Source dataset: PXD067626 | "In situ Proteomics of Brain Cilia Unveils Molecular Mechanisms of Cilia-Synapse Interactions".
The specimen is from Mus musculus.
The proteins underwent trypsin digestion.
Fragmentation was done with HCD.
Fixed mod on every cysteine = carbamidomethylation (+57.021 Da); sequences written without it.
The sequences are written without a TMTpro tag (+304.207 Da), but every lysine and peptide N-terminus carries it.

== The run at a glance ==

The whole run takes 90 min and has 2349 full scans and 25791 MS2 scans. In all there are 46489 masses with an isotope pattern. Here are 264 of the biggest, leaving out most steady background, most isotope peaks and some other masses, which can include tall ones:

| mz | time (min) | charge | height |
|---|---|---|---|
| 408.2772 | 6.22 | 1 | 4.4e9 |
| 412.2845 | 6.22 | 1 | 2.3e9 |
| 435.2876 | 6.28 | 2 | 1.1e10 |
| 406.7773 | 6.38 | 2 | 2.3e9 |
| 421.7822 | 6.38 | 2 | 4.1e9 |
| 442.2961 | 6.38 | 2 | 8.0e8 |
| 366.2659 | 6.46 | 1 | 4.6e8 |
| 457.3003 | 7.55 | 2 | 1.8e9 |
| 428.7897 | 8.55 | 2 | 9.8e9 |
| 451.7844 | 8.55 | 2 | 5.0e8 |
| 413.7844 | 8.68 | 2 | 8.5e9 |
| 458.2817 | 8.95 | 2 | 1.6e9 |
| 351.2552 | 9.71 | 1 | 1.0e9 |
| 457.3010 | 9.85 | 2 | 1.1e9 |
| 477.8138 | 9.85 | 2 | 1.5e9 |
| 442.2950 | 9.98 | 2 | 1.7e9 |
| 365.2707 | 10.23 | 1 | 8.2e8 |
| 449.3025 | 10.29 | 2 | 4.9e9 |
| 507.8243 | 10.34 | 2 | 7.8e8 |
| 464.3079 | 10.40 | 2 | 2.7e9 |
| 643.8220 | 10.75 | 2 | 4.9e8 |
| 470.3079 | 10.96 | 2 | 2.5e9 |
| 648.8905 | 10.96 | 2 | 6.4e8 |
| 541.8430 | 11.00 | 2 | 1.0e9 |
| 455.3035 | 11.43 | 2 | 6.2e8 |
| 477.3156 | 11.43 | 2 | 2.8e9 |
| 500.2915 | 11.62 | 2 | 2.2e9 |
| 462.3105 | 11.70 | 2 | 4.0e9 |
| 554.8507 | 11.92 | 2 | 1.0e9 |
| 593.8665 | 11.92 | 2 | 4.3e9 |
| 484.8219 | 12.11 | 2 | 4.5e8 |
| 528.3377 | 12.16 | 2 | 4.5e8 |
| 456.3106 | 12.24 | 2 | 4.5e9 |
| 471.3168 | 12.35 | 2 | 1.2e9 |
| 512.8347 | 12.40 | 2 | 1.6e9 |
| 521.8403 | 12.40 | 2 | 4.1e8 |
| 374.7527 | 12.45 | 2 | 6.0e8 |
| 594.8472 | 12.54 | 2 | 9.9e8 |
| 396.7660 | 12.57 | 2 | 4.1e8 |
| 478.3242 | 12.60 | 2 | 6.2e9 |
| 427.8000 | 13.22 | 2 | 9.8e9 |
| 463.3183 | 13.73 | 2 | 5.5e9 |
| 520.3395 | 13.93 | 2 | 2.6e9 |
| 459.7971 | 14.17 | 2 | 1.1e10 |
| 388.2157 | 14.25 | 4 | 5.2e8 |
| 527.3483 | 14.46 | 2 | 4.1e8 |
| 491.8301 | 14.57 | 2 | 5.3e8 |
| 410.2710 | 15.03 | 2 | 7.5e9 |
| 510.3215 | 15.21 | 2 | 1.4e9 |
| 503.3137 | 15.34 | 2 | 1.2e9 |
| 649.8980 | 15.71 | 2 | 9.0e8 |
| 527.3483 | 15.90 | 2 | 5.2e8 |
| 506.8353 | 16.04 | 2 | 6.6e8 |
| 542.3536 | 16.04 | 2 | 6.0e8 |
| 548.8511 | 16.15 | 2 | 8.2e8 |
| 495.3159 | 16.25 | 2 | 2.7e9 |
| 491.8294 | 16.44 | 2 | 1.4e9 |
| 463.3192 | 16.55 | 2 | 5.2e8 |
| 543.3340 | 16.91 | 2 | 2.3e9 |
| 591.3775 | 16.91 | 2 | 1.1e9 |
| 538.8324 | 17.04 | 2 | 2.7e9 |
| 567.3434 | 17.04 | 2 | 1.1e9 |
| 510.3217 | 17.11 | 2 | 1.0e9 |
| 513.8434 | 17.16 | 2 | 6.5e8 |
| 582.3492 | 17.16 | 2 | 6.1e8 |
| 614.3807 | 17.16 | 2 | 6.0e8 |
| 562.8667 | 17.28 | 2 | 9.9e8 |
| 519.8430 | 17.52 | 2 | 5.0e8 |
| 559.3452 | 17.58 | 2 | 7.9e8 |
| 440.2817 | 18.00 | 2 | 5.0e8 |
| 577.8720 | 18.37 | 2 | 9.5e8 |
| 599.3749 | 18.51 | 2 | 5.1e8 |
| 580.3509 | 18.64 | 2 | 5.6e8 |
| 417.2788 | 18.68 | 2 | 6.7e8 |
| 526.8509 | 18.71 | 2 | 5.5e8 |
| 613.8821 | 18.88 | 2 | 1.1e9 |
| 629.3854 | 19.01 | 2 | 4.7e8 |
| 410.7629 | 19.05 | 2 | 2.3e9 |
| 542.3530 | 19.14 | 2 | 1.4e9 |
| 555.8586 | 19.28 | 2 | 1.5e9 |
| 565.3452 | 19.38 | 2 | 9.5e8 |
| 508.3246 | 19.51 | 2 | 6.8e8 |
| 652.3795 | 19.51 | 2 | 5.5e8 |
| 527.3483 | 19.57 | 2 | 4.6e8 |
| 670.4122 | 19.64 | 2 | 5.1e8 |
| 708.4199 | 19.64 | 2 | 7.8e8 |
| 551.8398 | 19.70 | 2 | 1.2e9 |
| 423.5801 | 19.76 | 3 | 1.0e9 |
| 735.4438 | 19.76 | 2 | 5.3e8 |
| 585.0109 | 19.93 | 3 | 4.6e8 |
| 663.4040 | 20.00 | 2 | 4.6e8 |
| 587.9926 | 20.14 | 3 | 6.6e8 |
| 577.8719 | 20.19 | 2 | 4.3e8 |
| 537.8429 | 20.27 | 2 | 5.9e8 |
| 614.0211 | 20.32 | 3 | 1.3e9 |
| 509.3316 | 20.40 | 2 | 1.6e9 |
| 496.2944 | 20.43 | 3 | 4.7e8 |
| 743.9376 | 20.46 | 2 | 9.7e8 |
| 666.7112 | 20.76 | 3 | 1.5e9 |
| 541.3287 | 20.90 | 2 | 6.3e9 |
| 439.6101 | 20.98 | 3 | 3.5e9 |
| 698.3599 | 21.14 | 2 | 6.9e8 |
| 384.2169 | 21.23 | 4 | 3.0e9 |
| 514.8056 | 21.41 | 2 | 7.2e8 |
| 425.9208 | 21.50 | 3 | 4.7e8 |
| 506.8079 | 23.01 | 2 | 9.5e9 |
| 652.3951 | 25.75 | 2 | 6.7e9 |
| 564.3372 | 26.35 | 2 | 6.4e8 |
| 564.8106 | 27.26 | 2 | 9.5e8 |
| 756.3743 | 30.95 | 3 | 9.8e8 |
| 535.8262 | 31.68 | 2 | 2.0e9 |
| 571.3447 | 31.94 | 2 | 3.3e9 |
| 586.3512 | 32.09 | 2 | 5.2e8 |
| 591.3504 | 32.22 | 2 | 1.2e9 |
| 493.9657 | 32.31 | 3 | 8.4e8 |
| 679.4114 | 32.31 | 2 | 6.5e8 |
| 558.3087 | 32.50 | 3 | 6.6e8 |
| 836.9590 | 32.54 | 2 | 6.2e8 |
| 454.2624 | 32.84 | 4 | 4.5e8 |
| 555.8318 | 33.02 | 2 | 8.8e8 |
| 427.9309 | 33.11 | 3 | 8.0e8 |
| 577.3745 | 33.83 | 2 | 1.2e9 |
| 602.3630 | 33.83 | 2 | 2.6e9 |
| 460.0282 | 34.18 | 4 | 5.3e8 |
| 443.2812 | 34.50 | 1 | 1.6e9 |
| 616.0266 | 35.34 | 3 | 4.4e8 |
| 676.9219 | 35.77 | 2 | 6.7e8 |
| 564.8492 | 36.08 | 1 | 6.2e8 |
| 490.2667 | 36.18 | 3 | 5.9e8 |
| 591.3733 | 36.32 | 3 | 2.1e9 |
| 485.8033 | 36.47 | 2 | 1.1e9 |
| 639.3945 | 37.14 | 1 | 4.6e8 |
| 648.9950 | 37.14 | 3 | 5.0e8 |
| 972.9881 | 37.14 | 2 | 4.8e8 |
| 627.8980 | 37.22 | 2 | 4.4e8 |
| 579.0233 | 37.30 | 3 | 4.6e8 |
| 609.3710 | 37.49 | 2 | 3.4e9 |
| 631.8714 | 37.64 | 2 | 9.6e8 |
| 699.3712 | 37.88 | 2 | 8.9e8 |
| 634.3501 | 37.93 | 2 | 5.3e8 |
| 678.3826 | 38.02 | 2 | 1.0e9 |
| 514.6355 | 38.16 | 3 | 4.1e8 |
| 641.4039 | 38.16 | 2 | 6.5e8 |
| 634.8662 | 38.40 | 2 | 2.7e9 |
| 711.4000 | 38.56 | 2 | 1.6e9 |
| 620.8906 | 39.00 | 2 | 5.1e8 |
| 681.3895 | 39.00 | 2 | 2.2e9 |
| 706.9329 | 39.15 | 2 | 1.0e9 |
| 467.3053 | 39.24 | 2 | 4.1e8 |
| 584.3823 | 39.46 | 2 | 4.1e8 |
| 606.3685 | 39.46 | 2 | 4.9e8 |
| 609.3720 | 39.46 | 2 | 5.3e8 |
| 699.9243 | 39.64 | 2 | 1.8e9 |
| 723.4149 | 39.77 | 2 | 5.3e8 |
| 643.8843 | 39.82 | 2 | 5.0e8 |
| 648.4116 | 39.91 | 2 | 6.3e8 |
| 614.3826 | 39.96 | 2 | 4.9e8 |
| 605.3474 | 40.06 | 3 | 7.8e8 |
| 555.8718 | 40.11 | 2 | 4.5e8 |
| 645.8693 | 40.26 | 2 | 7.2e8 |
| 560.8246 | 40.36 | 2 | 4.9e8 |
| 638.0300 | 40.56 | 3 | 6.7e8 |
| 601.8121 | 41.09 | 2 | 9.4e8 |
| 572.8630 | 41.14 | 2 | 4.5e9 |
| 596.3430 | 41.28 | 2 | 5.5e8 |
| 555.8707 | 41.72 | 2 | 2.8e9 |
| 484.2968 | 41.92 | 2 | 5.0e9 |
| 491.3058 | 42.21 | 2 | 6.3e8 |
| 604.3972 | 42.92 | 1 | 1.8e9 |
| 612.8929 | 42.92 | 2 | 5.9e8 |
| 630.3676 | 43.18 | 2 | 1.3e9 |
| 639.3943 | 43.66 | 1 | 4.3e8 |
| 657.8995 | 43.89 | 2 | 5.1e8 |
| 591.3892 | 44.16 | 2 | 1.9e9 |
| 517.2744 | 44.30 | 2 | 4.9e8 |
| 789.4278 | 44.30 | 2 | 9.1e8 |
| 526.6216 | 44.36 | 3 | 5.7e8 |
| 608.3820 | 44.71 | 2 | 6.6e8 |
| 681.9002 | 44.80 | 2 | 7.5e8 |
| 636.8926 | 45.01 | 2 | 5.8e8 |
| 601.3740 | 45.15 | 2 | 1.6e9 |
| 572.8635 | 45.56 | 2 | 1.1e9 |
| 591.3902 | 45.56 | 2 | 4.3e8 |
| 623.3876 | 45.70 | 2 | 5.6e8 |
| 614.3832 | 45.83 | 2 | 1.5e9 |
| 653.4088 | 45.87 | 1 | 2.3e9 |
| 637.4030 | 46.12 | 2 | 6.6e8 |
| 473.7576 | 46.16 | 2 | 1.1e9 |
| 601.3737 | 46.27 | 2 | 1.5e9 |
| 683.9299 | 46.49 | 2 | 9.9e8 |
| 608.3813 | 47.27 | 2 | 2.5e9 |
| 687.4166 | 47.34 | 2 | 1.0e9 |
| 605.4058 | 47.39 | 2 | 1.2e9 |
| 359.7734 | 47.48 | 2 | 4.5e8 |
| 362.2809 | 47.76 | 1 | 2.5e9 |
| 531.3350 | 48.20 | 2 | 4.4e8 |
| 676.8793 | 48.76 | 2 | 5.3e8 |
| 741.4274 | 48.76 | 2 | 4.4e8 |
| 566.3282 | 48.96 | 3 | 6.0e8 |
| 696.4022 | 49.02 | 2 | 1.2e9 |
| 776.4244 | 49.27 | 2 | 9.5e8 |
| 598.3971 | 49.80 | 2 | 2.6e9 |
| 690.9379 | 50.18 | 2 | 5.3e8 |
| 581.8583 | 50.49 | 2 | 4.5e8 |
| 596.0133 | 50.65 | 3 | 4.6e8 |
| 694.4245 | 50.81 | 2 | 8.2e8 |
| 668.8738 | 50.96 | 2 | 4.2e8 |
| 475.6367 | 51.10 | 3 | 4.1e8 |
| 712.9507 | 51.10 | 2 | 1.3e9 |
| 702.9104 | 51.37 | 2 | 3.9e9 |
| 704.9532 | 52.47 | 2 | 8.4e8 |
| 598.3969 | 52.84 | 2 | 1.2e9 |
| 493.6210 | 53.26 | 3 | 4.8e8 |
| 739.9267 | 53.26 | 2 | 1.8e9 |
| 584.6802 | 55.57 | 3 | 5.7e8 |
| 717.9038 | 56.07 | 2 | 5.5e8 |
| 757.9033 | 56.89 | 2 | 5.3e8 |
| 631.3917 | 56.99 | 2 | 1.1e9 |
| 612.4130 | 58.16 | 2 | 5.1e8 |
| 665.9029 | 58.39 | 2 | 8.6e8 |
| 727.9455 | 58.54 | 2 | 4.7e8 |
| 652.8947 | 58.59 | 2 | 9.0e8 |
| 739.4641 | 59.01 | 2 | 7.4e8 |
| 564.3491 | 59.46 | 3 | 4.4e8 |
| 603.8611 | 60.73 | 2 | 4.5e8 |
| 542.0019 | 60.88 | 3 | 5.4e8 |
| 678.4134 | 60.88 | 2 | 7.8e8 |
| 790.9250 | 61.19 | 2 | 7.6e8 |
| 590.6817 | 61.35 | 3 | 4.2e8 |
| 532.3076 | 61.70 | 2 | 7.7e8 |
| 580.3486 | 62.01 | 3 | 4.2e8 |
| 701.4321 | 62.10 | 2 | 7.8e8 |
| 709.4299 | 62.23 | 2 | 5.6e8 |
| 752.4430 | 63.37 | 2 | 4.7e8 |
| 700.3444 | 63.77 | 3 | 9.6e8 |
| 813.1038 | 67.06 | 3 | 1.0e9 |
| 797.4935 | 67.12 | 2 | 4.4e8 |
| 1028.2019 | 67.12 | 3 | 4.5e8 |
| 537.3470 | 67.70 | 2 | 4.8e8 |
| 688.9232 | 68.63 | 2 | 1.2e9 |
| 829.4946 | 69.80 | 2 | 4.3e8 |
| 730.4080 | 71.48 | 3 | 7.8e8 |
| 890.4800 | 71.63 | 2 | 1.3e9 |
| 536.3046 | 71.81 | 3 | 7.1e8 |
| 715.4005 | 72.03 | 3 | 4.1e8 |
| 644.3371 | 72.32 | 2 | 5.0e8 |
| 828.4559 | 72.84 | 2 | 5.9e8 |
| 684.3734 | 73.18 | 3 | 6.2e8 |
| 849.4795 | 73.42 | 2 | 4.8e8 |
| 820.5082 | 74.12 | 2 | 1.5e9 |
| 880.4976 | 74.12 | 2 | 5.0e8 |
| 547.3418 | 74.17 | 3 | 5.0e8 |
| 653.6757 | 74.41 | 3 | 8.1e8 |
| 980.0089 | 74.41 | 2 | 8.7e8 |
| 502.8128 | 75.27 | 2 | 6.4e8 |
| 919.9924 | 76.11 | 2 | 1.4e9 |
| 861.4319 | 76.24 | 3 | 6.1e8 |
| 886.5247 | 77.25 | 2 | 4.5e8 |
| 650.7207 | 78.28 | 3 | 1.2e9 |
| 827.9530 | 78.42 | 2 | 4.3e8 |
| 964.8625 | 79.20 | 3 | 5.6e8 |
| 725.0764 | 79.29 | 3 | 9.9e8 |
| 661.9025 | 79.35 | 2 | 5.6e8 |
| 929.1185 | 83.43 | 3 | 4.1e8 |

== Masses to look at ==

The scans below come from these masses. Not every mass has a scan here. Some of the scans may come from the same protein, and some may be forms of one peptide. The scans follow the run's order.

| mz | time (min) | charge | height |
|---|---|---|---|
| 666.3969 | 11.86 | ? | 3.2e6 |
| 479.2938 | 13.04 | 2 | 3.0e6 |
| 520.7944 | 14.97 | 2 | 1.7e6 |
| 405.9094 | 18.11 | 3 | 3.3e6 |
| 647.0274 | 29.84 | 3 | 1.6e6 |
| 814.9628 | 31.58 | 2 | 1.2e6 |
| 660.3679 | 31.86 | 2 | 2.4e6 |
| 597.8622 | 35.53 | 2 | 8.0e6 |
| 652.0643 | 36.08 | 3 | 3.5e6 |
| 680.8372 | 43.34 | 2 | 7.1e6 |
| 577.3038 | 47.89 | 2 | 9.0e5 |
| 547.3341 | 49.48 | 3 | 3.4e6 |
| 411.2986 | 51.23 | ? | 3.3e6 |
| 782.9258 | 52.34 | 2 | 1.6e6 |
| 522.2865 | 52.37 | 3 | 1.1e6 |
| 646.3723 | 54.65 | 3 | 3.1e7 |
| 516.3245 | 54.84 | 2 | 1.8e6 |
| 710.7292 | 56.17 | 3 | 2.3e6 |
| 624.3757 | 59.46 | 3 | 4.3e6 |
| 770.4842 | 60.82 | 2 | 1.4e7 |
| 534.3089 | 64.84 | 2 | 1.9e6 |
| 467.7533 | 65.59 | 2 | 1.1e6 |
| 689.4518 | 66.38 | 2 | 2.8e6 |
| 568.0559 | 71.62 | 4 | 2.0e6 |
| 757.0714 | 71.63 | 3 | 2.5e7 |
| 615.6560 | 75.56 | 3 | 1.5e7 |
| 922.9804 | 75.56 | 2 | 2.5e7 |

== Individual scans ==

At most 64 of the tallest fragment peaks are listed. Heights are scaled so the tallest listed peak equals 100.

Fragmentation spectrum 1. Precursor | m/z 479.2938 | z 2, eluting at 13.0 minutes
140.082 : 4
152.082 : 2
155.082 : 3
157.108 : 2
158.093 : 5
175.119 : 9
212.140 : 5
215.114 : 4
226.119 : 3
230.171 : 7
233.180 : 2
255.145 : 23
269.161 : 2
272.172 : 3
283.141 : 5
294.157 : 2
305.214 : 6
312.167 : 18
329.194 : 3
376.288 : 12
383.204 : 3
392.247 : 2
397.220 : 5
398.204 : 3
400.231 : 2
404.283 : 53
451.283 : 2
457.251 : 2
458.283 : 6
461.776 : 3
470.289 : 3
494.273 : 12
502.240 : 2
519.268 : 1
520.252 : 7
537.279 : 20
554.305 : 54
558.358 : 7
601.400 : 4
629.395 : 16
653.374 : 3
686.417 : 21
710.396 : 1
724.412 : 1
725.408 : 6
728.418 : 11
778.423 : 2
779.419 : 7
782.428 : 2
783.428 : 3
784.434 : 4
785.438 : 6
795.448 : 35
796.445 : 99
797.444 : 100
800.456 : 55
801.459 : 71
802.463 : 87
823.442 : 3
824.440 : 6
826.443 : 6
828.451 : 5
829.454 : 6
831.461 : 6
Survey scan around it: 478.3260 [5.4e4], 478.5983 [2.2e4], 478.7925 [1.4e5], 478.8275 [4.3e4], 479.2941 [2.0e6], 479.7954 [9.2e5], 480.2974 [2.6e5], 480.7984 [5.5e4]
Peak identities: {"y1": 175.119, "y2": 272.172, "y3": 329.194, "y4": 400.231, "y5": 457.251, "y6": 554.305, "b1": 404.283, "b3": 558.358, "b4": 629.395, "b5": 686.417, "y1-H2O": 157.108, "y1-NH3": 158.093, "y2-NH3": 255.145, "y3-NH3": 312.167, "y4-NH3": 383.204, "y6-NH3": 537.279, "a1": 376.288, "a4": 601.400, "precursor-H2O²⁺": 470.289, "int. PGA": 226.119, "int. PGAG": 283.141, "intact tag": 305.214}
Rank 1: VPGAGPR
Estimated probability: 99%
Protein: Intercellular adhesion molecule 5 (Icam5, Q60625)

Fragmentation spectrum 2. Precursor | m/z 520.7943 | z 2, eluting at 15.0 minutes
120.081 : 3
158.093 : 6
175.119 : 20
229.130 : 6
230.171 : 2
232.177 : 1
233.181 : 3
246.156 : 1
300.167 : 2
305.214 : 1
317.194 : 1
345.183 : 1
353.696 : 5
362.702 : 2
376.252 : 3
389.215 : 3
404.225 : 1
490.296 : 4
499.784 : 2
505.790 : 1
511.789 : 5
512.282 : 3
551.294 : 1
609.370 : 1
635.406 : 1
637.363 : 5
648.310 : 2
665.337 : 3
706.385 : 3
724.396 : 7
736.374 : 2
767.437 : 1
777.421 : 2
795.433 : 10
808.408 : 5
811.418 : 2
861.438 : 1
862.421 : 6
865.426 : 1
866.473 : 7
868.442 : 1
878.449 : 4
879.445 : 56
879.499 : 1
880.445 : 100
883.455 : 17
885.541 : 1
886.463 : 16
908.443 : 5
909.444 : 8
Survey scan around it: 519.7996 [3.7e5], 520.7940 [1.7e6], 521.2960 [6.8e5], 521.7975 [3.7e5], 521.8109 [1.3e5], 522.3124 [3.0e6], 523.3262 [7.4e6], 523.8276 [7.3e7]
Peak identities: {"y1": 175.119, "y2": 246.156, "y3": 317.194, "y4": 404.225, "y5": 551.294, "y6": 665.337, "b1": 376.252, "b2": 490.296, "b3": 637.363, "b4": 724.396, "b5": 795.433, "b6": 866.473, "y1-NH3": 158.093, "y2-NH3": 229.130, "y3-NH3": 300.167, "y6-NH3": 648.310, "b4-H2O": 706.385, "b5-H2O": 777.421, "a3": 609.370, "a5": 767.437, "precursor-H2O²⁺": 511.789, "precursor-NH3²⁺": 512.282, "immonium F": 120.081, "intact tag": 305.214}
Rank 1: ANFSAAR
Estimated probability: 99%
Protein: Sacsin (Sacs, Q9JLC8)

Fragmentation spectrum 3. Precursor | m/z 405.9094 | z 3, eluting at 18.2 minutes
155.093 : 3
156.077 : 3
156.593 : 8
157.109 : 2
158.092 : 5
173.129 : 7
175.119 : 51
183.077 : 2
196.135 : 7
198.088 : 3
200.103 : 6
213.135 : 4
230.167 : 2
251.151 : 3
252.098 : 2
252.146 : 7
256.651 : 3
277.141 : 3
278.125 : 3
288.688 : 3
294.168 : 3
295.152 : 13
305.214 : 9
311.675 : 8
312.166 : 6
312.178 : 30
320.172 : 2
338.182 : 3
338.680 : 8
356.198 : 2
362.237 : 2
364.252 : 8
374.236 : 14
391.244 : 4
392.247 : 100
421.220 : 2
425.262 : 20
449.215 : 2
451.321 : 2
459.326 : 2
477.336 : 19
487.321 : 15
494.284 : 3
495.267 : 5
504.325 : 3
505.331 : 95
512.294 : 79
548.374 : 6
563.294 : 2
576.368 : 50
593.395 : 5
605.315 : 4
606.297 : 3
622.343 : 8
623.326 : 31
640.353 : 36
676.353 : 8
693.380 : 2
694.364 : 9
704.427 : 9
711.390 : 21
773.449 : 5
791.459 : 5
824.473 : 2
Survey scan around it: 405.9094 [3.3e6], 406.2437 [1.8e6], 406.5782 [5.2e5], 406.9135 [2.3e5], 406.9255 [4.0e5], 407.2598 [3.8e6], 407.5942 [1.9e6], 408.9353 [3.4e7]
Peak identities: {"y1": 175.119, "y2": 312.178, "y2²⁺": 156.593, "y3": 425.262, "y3²⁺": 213.135, "y4": 512.294, "y4²⁺": 256.651, "y5": 640.353, "y6": 711.390, "y6²⁺": 356.198, "y7": 824.473, "b1": 392.247, "b2": 505.331, "b3": 576.368, "b4": 704.427, "b5": 791.459, "y1-H2O": 157.109, "y1-NH3": 158.092, "y2-H2O": 294.168, "y2-NH3": 295.152, "y4-H2O": 494.284, "y4-NH3": 495.267, "y5-H2O": 622.343, "y5-NH3": 623.326, "y5-H2O²⁺": 311.675, "y5-NH3²⁺": 312.166, "y6-H2O": 693.380, "y6-NH3": 694.364, "b2-H2O": 487.321, "b5-H2O": 773.449, "a1": 364.252, "a2": 477.336, "a3": 548.374, "int. AQ": 200.103, "int. IH": 251.151, "int. SIH-H2O": 320.172, "int. SIH": 338.182, "intact tag": 305.214}
Rank 1: SIAQSIHR
Estimated probability: 99%
Protein: Calcium-dependent secretion activator 1 (Cadps, Q80TJ1)

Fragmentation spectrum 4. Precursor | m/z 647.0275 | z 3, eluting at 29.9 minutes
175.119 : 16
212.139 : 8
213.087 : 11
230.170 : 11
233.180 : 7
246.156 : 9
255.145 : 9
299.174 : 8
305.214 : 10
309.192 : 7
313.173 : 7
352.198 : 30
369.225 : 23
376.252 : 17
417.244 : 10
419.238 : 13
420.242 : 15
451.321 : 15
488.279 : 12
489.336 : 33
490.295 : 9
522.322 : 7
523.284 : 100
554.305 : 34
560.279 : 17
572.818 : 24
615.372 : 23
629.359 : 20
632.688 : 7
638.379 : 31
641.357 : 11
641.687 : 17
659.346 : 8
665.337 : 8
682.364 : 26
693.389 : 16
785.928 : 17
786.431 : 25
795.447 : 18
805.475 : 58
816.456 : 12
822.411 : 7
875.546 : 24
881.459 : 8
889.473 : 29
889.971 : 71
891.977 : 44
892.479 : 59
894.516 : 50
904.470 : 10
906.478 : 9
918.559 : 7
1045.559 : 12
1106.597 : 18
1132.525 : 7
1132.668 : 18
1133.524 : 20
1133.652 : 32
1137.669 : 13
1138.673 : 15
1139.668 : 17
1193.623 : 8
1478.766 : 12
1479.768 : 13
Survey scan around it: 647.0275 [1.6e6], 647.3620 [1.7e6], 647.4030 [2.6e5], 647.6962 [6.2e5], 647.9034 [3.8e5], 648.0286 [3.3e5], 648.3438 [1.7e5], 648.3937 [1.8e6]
Peak identities: {"y1": 175.119, "y3": 369.225, "y5": 554.305, "y6": 682.364, "y7": 795.447, "y8": 894.516, "y10": 1106.597, "y11": 1193.623, "y14": 1478.766, "b5²⁺": 417.244, "b7": 1045.559, "b7²⁺": 523.284, "b8²⁺": 572.818, "b9²⁺": 629.359, "b10²⁺": 693.389, "b12²⁺": 785.928, "y2-NH3": 255.145, "y3-NH3": 352.198, "y6-NH3": 665.337, "b5-NH3": 816.456, "precursor-NH3³⁺": 641.357, "intact tag": 305.214, "precursor-NH3³⁺+i": 641.687, "b12²⁺+i": 786.431, "y14+i": 1479.768}
Rank 1: RPSTSPDVLQGQPPR
Estimated probability: 99%
Protein: Ubiquitin-conjugating enzyme E2 J1 (Ube2j1, Q9JJZ4)

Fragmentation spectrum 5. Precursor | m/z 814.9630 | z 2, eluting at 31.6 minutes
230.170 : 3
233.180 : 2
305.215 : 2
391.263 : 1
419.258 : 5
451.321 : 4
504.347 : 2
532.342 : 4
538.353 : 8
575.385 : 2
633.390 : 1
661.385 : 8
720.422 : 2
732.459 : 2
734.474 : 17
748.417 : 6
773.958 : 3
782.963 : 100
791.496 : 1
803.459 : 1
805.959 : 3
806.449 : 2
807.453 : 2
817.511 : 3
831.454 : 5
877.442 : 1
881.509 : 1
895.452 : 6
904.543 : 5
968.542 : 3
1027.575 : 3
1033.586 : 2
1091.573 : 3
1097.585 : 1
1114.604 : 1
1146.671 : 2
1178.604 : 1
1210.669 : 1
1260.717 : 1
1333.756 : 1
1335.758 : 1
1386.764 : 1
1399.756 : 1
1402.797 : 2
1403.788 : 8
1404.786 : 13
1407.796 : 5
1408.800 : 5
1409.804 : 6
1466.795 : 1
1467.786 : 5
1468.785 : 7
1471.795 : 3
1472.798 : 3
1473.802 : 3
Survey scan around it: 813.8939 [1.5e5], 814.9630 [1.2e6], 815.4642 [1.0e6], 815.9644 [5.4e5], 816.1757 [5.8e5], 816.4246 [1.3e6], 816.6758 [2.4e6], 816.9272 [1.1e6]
Peak identities: {"y1": 451.321, "y2": 538.353, "y4": 734.474, "y5": 881.509, "y6": 968.542, "y7": 1097.585, "y8": 1210.669, "b1": 419.258, "b2": 532.342, "b3": 661.385, "b4": 748.417, "b5": 895.452, "b7": 1091.573, "b8": 1178.604, "y5-CH4SO": 817.511, "y6-CH4SO": 904.543, "y7-CH4SO": 1033.586, "y8-CH4SO": 1146.671, "b5-CH4SO": 831.454, "b5-H2O": 877.442, "b7-CH4SO": 1027.575, "b8-CH4SO": 1114.604, "a1": 391.263, "a2": 504.347, "a3": 633.390, "a4": 720.422, "precursor-CH4SO²⁺": 782.963, "precursor-H2O²⁺": 805.959, "precursor-NH3²⁺": 806.449, "intact tag": 305.215}
Rank 1: NLESM[+15.9949]PVSK
Estimated probability: 99%
Protein: Calcium-dependent secretion activator 1 (Cadps, Q80TJ1)

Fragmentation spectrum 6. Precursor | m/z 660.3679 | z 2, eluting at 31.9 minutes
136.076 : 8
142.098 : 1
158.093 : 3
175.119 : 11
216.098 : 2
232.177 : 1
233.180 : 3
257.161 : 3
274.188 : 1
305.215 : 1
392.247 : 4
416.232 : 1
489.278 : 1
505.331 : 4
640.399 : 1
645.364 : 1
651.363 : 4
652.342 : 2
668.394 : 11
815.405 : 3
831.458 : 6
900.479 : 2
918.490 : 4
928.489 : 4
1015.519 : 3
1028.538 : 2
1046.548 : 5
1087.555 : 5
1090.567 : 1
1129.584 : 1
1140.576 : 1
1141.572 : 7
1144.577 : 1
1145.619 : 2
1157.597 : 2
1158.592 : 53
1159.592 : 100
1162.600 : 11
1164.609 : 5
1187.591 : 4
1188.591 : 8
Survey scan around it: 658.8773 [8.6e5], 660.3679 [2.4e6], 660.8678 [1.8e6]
Peak identities: {"y1": 175.119, "y4": 489.278, "y5": 652.342, "y6": 815.405, "y7": 928.489, "b1": 392.247, "b2": 505.331, "b3": 668.394, "b4": 831.458, "b7": 1145.619, "y1-NH3": 158.093, "a3": 640.399, "precursor-H2O²⁺": 651.363, "immonium Y": 136.076, "intact tag": 305.215}
Rank 1: SLYYNISR
Estimated probability: 98%
Protein: Receptor-type tyrosine-protein phosphatase T (Ptprt, Q99M80)

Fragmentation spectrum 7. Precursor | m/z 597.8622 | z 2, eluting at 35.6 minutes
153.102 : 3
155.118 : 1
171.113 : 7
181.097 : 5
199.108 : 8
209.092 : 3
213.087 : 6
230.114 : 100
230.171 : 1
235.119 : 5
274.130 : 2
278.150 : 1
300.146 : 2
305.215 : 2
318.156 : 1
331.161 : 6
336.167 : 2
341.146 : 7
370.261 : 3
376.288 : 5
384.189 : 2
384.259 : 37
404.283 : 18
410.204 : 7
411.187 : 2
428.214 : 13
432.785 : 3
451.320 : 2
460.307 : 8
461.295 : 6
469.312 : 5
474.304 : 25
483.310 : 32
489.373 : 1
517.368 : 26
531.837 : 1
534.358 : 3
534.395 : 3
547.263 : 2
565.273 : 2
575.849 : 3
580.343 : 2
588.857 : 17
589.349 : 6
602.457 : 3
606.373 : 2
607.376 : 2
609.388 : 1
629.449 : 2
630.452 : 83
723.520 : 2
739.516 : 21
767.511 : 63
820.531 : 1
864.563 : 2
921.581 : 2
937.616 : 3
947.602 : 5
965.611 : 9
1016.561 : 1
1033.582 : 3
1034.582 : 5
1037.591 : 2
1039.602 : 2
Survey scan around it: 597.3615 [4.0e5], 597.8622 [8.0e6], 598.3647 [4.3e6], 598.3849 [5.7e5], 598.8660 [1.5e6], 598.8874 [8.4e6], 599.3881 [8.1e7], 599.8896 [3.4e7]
Peak identities: {"y2": 230.114, "y3": 331.161, "y4": 428.214, "y5": 565.273, "b1": 404.283, "b2": 517.368, "b3": 630.452, "b4": 767.511, "b4²⁺": 384.259, "b5": 864.563, "b5²⁺": 432.785, "b6": 965.611, "b6²⁺": 483.310, "b7²⁺": 531.837, "y2-NH3": 213.087, "y4-H2O": 410.204, "y4-NH3": 411.187, "y5-H2O": 547.263, "b6-H2O": 947.602, "b6-H2O²⁺": 474.304, "a1": 376.288, "a2": 489.373, "a3": 602.457, "a4": 739.516, "a6": 937.616, "precursor-H2O²⁺": 588.857, "precursor-NH3²⁺": 589.349, "int. PT-CO": 171.113, "int. PT-H2O": 181.097, "int. PT": 199.108, "int. HP": 235.119, "int. HPT-H2O": 318.156, "int. HPT": 336.167, "intact tag": 305.215}
Rank 1: VILHPTPN
Estimated probability: 99%
Protein: Calcium-dependent secretion activator 1 (Cadps, Q80TJ1)

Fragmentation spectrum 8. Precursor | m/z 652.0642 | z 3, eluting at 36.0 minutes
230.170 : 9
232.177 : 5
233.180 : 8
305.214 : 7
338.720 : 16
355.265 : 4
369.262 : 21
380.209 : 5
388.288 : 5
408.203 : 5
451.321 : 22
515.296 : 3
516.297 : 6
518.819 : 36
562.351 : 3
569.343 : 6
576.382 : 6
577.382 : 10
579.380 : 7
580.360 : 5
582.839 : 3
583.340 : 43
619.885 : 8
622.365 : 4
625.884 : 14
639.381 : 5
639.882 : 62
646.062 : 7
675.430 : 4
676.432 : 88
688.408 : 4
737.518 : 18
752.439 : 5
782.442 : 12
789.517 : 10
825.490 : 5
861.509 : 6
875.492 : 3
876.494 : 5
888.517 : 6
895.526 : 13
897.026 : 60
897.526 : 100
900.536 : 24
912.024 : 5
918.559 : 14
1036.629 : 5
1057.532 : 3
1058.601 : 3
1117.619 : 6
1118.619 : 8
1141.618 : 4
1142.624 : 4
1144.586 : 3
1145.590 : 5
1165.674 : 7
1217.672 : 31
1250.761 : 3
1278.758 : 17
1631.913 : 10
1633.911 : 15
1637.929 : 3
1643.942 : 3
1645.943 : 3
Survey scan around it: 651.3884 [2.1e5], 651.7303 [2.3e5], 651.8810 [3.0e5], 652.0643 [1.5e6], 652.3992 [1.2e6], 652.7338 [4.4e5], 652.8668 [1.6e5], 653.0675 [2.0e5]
Peak identities: {"y1": 451.321, "y2": 579.380, "y3": 676.432, "y3²⁺": 338.720, "y4": 789.517, "y5": 918.559, "y8": 1217.672, "b1": 737.518, "b1²⁺": 369.262, "b4": 1036.629, "b4²⁺": 518.819, "b5": 1165.674, "b5²⁺": 583.340, "b6": 1278.758, "b6²⁺": 639.882, "b7²⁺": 688.408, "b8²⁺": 752.439, "y2-NH3": 562.351, "a6": 1250.761, "precursor-H2O³⁺": 646.062, "intact tag": 305.214}
Rank 1: KPSDELPQK
Estimated probability: 99%
Protein: Sacsin (Sacs, Q9JLC8)

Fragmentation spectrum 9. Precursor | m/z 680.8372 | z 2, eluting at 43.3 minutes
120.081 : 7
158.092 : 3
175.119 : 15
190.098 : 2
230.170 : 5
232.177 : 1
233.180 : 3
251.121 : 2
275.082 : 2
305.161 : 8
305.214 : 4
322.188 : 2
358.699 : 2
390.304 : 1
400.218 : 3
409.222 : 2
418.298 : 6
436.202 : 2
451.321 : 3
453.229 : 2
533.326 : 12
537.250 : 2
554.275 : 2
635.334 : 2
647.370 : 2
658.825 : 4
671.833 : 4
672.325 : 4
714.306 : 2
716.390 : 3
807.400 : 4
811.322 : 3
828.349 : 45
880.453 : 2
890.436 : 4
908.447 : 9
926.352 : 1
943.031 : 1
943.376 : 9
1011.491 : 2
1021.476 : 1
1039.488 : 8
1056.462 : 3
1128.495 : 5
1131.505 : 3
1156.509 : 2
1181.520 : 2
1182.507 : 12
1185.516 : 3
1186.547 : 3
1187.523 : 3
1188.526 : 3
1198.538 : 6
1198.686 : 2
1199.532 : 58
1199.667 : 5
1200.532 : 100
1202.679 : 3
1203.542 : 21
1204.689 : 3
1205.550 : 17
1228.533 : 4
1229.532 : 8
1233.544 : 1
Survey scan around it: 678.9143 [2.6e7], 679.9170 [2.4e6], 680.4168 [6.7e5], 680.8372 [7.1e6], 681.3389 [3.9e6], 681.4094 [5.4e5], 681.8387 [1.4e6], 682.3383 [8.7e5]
Peak identities: {"y1": 175.119, "y2": 322.188, "y3": 453.229, "y4": 554.275, "y5": 714.306, "y6": 828.349, "y7": 943.376, "b1": 418.298, "b2": 533.326, "b3": 647.370, "b4": 807.400, "b5": 908.447, "b6": 1039.488, "b7": 1186.547, "y1-NH3": 158.092, "y2-NH3": 305.161, "y3-NH3": 436.202, "y4-NH3": 537.250, "y6-NH3": 811.322, "y7-NH3": 926.352, "b5-H2O": 890.436, "b6-H2O": 1021.476, "a1": 390.304, "a5": 880.453, "a6": 1011.491, "precursor-H2O²⁺": 671.833, "precursor-NH3²⁺": 672.325, "immonium F": 120.081, "intact tag": 305.214}
Rank 1: LDNCTMFR
Estimated probability: 99%
Protein: Sacsin (Sacs, Q9JLC8)

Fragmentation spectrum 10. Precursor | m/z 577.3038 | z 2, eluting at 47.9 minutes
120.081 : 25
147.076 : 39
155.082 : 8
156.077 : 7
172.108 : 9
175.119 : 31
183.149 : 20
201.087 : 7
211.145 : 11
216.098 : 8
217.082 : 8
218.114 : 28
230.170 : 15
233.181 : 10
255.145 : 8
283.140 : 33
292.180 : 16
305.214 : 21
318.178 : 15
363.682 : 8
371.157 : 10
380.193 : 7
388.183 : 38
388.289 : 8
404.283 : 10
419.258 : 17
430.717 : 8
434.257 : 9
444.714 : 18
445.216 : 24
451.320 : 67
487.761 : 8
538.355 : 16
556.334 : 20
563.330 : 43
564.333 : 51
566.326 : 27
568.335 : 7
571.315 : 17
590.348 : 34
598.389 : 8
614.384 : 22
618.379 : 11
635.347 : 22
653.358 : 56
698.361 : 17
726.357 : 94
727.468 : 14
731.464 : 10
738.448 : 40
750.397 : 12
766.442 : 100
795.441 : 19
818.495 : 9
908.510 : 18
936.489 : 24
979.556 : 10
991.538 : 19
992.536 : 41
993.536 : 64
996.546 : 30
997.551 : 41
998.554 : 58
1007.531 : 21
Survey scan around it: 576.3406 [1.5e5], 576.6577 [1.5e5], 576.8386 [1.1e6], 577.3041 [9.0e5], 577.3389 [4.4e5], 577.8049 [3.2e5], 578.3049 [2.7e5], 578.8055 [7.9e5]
Peak identities: {"y1": 147.076, "y2": 218.114, "b1": 419.258, "b2": 566.326, "b3": 726.357, "b5": 936.489, "b6": 1007.531, "y2-NH3": 201.087, "a3": 698.361, "immonium F": 120.081, "intact tag": 305.214}
Rank 1: NFCPLAQ
Estimated probability: 95%
Protein: Sacsin (Sacs, Q9JLC8)

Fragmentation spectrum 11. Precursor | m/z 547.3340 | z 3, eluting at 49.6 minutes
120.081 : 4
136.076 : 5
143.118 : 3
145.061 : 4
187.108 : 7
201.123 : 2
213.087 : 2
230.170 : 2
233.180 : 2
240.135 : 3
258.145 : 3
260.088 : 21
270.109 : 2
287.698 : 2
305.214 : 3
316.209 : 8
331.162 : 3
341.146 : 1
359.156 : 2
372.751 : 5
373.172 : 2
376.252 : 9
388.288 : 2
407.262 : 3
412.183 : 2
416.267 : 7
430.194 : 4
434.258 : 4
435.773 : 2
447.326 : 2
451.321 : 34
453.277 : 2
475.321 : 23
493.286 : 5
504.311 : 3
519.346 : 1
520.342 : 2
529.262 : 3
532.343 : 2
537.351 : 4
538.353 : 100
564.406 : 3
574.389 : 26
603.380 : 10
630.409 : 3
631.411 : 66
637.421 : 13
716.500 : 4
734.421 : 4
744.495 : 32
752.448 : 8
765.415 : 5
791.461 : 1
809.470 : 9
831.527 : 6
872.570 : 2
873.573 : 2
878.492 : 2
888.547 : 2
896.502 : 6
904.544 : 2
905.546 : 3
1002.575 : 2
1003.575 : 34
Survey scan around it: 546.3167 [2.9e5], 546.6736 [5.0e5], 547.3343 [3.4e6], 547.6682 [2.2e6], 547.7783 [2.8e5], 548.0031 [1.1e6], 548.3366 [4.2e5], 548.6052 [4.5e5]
Peak identities: {"y1": 451.321, "y2": 538.353, "y3": 637.421, "y4": 752.448, "y5": 809.470, "y6": 896.502, "b1": 376.252, "b2": 475.321, "b3": 574.389, "b4": 631.411, "b5": 744.495, "b6": 831.527, "b7": 888.547, "b8": 1003.575, "y2-H2O": 520.342, "y5-H2O": 791.461, "y6-H2O": 878.492, "a2": 447.326, "a5": 716.500, "int. SG": 145.061, "int. VS": 187.108, "int. LS": 201.123, "int. GLS-H2O": 240.135, "int. GLS": 258.145, "int. SGD": 260.088, "int. SGDV": 359.156, "int. LSGD": 373.172, "intact tag": 305.214}
Rank 1: AVVGLSGDVSK
Estimated probability: 99%
Protein: Vacuolar protein sorting-associated protein 8 homolog (Vps8, Q0P5W1)

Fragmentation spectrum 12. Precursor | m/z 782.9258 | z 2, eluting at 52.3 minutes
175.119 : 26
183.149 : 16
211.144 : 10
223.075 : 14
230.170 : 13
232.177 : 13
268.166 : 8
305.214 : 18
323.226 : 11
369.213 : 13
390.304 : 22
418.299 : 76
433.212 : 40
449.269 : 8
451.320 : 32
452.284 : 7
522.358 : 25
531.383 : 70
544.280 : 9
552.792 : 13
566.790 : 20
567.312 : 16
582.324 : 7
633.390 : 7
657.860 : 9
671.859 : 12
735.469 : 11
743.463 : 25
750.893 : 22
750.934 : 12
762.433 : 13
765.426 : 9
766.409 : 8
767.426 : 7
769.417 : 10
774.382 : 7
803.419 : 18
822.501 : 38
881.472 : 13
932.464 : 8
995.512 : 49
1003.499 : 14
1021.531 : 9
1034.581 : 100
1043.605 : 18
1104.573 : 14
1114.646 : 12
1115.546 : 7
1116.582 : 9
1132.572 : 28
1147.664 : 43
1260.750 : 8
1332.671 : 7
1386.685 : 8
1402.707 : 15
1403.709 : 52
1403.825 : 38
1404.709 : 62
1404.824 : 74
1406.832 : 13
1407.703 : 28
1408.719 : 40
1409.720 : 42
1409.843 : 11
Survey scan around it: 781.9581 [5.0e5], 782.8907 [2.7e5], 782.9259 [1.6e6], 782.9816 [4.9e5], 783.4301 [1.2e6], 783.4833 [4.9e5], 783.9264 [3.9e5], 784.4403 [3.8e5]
Peak identities: {"y1": 175.119, "y8": 803.419, "y9": 932.464, "y10": 1003.499, "y11": 1116.582, "b2": 449.269, "b4": 633.390, "b5": 762.433, "b8": 1021.531, "intact tag": 305.214}
Rank 1: GSLAEMAGLQAGR
Estimated probability: 90%
Protein: Phosphatidylinositol 3,4,5-trisphosphate-dependent Rac exchanger 1 protein (Prex1, Q69ZK0)
Another precursor seems to contribute: ILPDSGGVAK/2 at m/z 782.98, with y1 451.320, y2 522.358, b2 531.383, y5 735.469, b4 743.463, y6 822.501, y8 1034.581, b8 1043.605, b9 1114.646, y9 1147.664

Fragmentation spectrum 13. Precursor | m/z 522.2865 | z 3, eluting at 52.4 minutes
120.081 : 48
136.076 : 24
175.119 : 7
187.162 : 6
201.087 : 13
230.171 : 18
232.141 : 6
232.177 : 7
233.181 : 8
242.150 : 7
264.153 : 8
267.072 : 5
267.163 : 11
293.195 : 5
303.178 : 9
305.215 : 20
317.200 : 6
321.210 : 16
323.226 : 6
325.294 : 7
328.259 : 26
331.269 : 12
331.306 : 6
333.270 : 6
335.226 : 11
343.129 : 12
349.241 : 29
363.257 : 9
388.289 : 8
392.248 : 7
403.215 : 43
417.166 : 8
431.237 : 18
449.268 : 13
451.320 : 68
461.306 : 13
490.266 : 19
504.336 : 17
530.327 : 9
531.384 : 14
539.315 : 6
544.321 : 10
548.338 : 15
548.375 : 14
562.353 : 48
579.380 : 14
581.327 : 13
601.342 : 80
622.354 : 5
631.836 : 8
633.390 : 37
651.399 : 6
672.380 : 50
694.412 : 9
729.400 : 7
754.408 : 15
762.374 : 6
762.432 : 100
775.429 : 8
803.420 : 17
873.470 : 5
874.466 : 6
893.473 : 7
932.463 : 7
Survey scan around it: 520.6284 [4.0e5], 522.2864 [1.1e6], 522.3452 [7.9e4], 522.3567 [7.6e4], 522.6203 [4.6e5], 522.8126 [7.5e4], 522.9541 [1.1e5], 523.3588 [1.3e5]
Same neutral mass as scan 12, in a different charge state and at about the same time. Shared peaks include that scan's b2, b4, b5, y1, y8 and y9.
Peak identities: {"y1": 175.119, "y2": 232.141, "y3": 303.178, "y4": 431.237, "y5": 544.321, "y6": 601.342, "y7": 672.380, "y8": 803.420, "y9": 932.463, "b2": 449.268, "b3": 562.353, "b4": 633.390, "b5": 762.432, "b6": 893.473, "y5-NH3²⁺": 264.153, "int. AGL": 242.150, "intact tag": 305.215}
Rank 1: GSLAEMAGLQAGR
Estimated probability: 99%
Protein: Phosphatidylinositol 3,4,5-trisphosphate-dependent Rac exchanger 1 protein (Prex1, Q69ZK0)

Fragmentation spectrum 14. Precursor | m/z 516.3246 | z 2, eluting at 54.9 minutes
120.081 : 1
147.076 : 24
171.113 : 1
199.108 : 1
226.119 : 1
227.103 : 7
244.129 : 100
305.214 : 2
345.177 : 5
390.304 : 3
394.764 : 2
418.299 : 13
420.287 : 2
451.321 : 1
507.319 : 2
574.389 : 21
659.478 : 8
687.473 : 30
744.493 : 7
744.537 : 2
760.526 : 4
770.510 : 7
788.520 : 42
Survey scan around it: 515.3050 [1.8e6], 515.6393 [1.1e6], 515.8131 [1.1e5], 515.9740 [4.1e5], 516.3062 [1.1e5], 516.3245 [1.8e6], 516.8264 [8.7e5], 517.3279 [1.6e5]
Peak identities: {"y1": 147.076, "y2": 244.129, "y3": 345.177, "b1": 418.299, "b3": 574.389, "b4": 687.473, "b5": 788.520, "y2-H2O": 226.119, "y2-NH3": 227.103, "b5-H2O": 770.510, "a1": 390.304, "a4": 659.478, "a5": 760.526, "precursor-H2O²⁺": 507.319, "int. GI": 171.113, "int. TP": 199.108, "intact tag": 305.214}
Rank 1: LVGITPQ
Estimated probability: 98%
Protein: Vacuolar protein sorting-associated protein 8 homolog (Vps8, Q0P5W1)

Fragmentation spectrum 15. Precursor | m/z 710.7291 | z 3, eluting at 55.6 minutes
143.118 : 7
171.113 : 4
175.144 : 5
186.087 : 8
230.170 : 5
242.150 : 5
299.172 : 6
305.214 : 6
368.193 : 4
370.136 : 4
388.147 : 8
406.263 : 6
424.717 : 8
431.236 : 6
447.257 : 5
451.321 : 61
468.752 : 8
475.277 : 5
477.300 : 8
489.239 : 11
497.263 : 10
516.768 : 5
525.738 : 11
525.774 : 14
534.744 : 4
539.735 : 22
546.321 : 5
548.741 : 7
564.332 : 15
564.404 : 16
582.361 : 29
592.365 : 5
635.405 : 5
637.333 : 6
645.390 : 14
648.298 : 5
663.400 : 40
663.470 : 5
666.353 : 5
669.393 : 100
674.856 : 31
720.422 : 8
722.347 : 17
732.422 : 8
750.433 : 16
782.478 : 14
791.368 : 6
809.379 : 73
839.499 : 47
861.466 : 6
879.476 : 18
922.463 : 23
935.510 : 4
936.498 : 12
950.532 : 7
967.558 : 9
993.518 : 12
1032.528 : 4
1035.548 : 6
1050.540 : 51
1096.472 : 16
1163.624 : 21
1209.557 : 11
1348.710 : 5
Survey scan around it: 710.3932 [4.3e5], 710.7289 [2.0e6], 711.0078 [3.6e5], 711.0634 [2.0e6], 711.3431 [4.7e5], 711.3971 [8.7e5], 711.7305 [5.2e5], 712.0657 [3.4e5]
Peak identities: {"y1": 451.321, "y2": 582.361, "y3": 669.393, "y4": 782.478, "y5": 839.499, "y6": 967.558, "b1": 406.263, "b2": 477.300, "b3": 564.332, "b4": 663.400, "b5": 750.433, "b6": 879.476, "b7": 936.498, "b8": 993.518, "b9": 1050.540, "b10": 1163.624, "b12": 1348.710, "y6-NH3": 950.532, "y6-H2O²⁺": 475.277, "b3-H2O": 546.321, "b4-H2O": 645.390, "b5-H2O": 732.422, "b6-H2O": 861.466, "b9-H2O": 1032.528, "a4": 635.405, "int. GL-CO": 143.118, "int. GL": 171.113, "int. QG": 186.087, "int. LQ": 242.150, "int. GLQ": 299.172, "intact tag": 305.214}
Rank 1: TASVSEGGGLQGISMK
Estimated probability: 99%
Protein: Calcium-dependent secretion activator 1 (Cadps, Q80TJ1)

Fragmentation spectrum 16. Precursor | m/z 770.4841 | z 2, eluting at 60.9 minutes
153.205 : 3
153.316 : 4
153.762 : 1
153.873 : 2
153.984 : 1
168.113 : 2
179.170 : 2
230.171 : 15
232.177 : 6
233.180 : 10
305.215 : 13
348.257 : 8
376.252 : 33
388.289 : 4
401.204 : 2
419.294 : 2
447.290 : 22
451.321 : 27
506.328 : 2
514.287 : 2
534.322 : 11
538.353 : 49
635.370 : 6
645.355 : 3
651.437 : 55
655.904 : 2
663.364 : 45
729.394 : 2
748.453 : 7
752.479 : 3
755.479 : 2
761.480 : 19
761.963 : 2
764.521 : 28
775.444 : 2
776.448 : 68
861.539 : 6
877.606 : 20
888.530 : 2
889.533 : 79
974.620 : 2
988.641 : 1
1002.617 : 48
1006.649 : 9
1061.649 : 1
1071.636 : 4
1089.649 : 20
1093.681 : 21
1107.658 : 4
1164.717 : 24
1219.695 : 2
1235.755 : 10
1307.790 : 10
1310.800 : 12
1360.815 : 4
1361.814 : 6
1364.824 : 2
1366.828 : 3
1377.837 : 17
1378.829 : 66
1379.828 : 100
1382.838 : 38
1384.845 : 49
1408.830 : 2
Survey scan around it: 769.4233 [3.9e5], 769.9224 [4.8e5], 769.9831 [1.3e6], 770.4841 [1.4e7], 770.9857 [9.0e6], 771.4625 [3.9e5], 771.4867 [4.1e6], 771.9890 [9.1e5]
Peak identities: {"y1": 451.321, "y2": 538.353, "y3": 651.437, "y4": 764.521, "y5": 877.606, "y6": 1006.649, "y7": 1093.681, "y8": 1164.717, "b1": 376.252, "b2": 447.290, "b3": 534.322, "b4": 663.364, "b5": 776.448, "b6": 889.533, "b7": 1002.617, "b8": 1089.649, "y6-H2O": 988.641, "b4-H2O": 645.355, "b8-H2O": 1071.636, "a1": 348.257, "a2": 419.294, "a3": 506.328, "a4": 635.370, "a5": 748.453, "a6": 861.539, "a7": 974.620, "a8": 1061.649, "precursor-H2O²⁺": 761.480, "int. ASEL": 401.204, "intact tag": 305.215}
Rank 1: AASELILSK
Estimated probability: 99%
Protein: Calcium-dependent secretion activator 1 (Cadps, Q80TJ1)

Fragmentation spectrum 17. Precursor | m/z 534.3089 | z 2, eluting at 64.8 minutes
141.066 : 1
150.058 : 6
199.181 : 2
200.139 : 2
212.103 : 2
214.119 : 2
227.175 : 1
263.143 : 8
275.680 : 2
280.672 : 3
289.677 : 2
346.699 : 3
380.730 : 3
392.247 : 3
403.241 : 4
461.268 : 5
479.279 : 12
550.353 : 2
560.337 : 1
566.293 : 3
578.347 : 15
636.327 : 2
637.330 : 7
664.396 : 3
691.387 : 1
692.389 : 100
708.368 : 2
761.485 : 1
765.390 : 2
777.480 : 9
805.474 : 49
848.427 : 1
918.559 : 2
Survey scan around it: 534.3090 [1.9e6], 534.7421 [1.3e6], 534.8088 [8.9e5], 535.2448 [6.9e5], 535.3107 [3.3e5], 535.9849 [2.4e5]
Peak identities: {"y1": 150.058, "y2": 263.143, "b1": 392.247, "b2": 479.279, "b3": 578.347, "b4": 692.389, "b5": 805.474, "b6": 918.559, "b2-H2O": 461.268, "b3-H2O": 560.337, "a3": 550.353, "a4": 664.396, "a5": 777.480, "int. LL-CO": 199.181, "int. VN": 214.119, "int. LL": 227.175}
Rank 1: SSVNLLM
Estimated probability: 99%
Protein: Calcium-dependent secretion activator 1 (Cadps, Q80TJ1)

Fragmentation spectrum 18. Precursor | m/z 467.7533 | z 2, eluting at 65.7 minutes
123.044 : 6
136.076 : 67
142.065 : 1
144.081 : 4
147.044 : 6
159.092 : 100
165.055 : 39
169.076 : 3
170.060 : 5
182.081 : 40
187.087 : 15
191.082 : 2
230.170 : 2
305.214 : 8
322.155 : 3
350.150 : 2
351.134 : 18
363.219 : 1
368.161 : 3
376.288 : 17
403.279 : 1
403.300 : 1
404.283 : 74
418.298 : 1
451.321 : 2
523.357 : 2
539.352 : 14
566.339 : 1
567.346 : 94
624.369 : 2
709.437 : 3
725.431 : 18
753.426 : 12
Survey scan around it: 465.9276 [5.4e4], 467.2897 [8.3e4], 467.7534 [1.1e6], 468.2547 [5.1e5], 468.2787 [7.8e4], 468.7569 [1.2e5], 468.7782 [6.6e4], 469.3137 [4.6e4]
Peak identities: none
Rank 1: no reliable match

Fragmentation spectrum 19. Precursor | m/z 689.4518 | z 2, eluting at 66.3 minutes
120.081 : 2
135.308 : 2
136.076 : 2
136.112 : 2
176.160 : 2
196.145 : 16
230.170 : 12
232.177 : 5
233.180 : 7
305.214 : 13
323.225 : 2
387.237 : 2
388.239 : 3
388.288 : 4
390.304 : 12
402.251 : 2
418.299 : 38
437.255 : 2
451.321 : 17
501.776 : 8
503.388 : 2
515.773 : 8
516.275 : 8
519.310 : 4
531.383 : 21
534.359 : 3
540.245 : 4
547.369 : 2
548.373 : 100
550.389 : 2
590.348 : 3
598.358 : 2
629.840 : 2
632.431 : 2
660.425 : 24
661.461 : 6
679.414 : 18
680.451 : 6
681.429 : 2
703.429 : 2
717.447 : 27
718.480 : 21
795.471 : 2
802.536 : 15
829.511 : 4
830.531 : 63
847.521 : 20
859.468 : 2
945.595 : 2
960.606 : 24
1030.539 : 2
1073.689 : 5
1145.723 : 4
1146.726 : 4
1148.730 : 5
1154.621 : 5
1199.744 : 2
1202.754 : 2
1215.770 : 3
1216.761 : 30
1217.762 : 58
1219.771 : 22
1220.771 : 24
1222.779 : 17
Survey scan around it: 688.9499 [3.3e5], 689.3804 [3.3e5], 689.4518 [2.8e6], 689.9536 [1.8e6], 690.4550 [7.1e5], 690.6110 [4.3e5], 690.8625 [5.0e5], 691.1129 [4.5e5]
Peak identities: {"y1": 451.321, "y2": 548.373, "y3": 661.461, "y4": 718.480, "y5": 847.521, "y6": 960.606, "b1": 418.299, "b2": 531.383, "b3": 660.425, "b4": 717.447, "b5": 830.531, "y5-H2O": 829.511, "a1": 390.304, "a2": 503.388, "a3": 632.431, "a5": 802.536, "precursor-H2O²⁺": 680.451, "intact tag": 305.214}
Rank 1: LIEGLPK
Estimated probability: 99%
Protein: Large ribosomal subunit protein mL37 (Mrpl37, Q921S7)

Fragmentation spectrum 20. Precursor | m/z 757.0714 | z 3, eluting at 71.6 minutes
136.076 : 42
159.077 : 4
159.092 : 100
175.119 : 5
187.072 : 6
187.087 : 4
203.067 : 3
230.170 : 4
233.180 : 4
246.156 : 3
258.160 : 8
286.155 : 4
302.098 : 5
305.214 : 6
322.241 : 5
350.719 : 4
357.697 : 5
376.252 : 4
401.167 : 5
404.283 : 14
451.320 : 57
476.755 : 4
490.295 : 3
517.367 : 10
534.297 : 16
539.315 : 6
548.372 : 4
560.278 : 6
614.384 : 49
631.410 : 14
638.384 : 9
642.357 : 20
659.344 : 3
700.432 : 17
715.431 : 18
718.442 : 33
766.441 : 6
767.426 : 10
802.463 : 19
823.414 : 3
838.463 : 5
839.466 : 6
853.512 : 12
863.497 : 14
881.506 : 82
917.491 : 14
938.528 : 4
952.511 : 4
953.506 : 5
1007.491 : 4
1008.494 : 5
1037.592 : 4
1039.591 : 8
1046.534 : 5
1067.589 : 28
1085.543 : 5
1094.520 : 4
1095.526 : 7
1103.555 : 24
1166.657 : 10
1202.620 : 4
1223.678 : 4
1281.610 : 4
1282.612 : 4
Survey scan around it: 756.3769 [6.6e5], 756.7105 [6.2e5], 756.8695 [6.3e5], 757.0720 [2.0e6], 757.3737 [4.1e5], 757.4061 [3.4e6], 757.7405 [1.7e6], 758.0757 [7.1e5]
Peak identities: {"y1": 451.320, "y2": 614.384, "y3": 715.431, "y4": 802.463, "y5": 917.491, "y6": 1046.534, "y7": 1103.555, "y8": 1202.620, "b1": 404.283, "b2": 517.367, "b3": 631.410, "b4": 718.442, "b5": 881.506, "b6": 1067.589, "b7": 1166.657, "b8": 1223.678, "y7-H2O": 1085.543, "b4-H2O": 700.432, "b5-H2O": 863.497, "a5": 853.512, "a6": 1039.591, "int. GE-CO": 159.077, "int. GE": 187.072, "int. DS": 203.067, "int. WV-CO": 258.160, "int. WV": 286.155, "int. GED": 302.098, "int. VGED": 401.167, "immonium Y": 136.076, "immonium W": 159.092, "intact tag": 305.214}
Rank 1: VLNSYWVGEDSTYK
Estimated probability: 99%
Protein: Large ribosomal subunit protein eL15 (Rpl15, Q9CZM2)

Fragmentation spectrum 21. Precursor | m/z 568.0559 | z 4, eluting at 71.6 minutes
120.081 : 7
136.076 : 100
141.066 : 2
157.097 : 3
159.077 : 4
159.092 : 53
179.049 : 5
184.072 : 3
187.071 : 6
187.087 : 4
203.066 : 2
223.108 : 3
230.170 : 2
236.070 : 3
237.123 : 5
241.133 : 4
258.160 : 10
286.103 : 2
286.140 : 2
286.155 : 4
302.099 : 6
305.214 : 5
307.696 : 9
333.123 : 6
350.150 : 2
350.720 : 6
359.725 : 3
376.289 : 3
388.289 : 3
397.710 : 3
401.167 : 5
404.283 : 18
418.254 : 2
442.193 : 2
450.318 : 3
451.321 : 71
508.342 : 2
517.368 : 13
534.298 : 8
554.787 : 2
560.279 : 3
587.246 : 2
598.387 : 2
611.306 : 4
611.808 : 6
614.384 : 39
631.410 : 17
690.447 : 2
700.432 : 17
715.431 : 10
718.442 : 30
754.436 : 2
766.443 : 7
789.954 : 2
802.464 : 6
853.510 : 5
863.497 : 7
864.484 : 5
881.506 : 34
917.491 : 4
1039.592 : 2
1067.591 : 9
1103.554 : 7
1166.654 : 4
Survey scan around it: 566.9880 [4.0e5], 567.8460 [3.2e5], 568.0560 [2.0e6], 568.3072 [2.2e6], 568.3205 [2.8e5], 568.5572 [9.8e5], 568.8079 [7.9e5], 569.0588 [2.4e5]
Same neutral mass as scan 20, at another charge and at about the same time. Recurring here: scan 20's b6, b7, y1, y2, y3, y4, y5 and y7.
Peak identities: {"y1": 451.321, "y2": 614.384, "y2²⁺": 307.696, "y3": 715.431, "y4": 802.464, "y5": 917.491, "y7": 1103.554, "b1": 404.283, "b2": 517.368, "b3": 631.410, "b4": 718.442, "b5": 881.506, "b6": 1067.591, "b7": 1166.654, "b4-H2O": 700.432, "b5-H2O": 863.497, "b5-NH3": 864.484, "a1": 376.289, "a4": 690.447, "a5": 853.510, "a6": 1039.592, "int. VG": 157.097, "int. GE-CO": 159.077, "int. GE": 187.071, "int. DS": 203.066, "int. WV-CO": 258.160, "int. VGE": 286.140, "int. WV": 286.155, "int. GED": 302.099, "int. YW": 350.150, "int. VGED": 401.167, "immonium Y": 136.076, "immonium W": 159.092, "intact tag": 305.214}
Rank 1: VLNSYWVGEDSTYK
Estimated probability: 99%
Protein: Large ribosomal subunit protein eL15 (Rpl15, Q9CZM2)

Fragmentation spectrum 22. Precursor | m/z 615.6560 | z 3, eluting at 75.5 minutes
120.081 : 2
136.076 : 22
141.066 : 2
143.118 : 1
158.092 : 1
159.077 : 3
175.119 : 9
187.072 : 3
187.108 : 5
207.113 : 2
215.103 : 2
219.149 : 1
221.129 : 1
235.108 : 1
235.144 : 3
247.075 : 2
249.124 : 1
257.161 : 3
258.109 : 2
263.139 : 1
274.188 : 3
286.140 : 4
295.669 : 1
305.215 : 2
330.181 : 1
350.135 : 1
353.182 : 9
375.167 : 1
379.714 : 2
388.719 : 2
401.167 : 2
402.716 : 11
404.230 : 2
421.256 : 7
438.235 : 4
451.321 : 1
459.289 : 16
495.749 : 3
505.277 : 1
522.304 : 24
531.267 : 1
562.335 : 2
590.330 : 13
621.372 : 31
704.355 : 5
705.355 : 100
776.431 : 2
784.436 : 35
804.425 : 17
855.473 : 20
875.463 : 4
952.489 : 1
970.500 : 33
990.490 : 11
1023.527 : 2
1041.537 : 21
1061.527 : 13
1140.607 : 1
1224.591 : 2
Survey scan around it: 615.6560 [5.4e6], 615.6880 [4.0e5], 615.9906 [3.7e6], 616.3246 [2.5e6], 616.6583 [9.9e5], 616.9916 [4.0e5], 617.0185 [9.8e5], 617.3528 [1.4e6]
Peak identities: {"y1": 175.119, "y2": 274.188, "y3": 421.256, "y4": 522.304, "y5": 621.372, "y6": 784.436, "y7": 855.473, "y8": 970.500, "y9": 1041.537, "y10": 1140.607, "b2": 459.289, "b3": 590.330, "b4": 705.355, "b5": 804.425, "b6": 875.463, "b7": 990.490, "b8": 1061.527, "b9": 1224.591, "y1-NH3": 158.092, "y2-NH3": 257.161, "y3-NH3": 404.230, "y4-NH3": 505.277, "y8-H2O": 952.489, "y9-H2O": 1023.527, "a3": 562.335, "a5": 776.431, "int. AD-CO": 159.077, "int. AD": 187.072, "int. DV-CO": 187.108, "int. AY-CO": 207.113, "int. DV": 215.103, "int. TF-CO": 221.129, "int. AY": 235.108, "int. YV-CO": 235.144, "int. MD": 247.075, "int. TF": 249.124, "int. ADA": 258.109, "int. YV": 263.139, "int. DVA": 286.140, "int. DAY": 350.135, "int. DVAD": 401.167, "immonium F": 120.081, "immonium Y": 136.076, "intact tag": 305.215}
Rank 1: PGMDVADAYVTFVR
Estimated probability: 99%
Protein: Calcium-dependent secretion activator 1 (Cadps, Q80TJ1)

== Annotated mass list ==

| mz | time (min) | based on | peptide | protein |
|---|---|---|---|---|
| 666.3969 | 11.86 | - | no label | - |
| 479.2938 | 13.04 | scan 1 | VPGAGPR | Icam5 |
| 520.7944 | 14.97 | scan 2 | ANFSAAR | Sacs |
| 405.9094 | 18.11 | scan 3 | SIAQSIHR | Cadps |
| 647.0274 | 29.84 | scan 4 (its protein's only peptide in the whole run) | RPSTSPDVLQGQPPR | Ube2j1 (rests on one peptide) |
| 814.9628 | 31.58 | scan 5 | NLESM[+15.9949]PVSK | Cadps |
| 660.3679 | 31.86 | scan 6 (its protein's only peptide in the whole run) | SLYYNISR | Ptprt (rests on one peptide) |
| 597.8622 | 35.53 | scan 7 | VILHPTPN | Cadps |
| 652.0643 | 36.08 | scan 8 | KPSDELPQK | Sacs |
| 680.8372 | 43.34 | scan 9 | LDNCTMFR | Sacs |
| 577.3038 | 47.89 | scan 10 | NFCPLAQ | Sacs |
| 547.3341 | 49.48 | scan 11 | AVVGLSGDVSK | Vps8 |
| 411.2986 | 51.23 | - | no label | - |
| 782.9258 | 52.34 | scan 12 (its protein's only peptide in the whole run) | GSLAEMAGLQAGR | Prex1 (rests on one peptide) |
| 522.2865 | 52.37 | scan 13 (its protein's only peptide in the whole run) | GSLAEMAGLQAGR | Prex1 (rests on one peptide) |
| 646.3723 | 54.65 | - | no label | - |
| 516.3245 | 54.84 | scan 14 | LVGITPQ | Vps8 |
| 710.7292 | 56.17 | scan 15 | TASVSEGGGLQGISMK | Cadps |
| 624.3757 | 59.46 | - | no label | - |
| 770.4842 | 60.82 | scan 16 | AASELILSK | Cadps |
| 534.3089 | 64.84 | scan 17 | SSVNLLM | Cadps |
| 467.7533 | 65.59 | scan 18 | no label | - |
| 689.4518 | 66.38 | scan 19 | LIEGLPK | Mrpl37 |
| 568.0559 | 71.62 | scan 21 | VLNSYWVGEDSTYK | Rpl15 |
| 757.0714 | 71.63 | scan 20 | VLNSYWVGEDSTYK | Rpl15 |
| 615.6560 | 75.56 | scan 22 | PGMDVADAYVTFVR | Cadps |
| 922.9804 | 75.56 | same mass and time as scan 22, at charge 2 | PGMDVADAYVTFVR | Cadps |

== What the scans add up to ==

- Scans 2, 8, 9 and 10: 4 peptides of Sacsin (Sacs, Q9JLC8). These scans cover residues 1285-1291, 1805-1813, 2694-2701 and 4459-4465 of its 4582 residues.
- Scans 3, 5, 7, 15, 16, 17 and 22: 7 peptides of Calcium-dependent secretion activator 1 (Cadps, Q80TJ1). These scans cover residues 260-268, 343-349, 351-359, 478-485, 993-1000, 1227-1240 and 1330-1345 of its 1355 residues.
- Scans 11 and 14: 2 peptides of Vacuolar protein sorting-associated protein 8 homolog (Vps8, Q0P5W1). These scans cover residues 528-538 and 626-632 of its 1427 residues.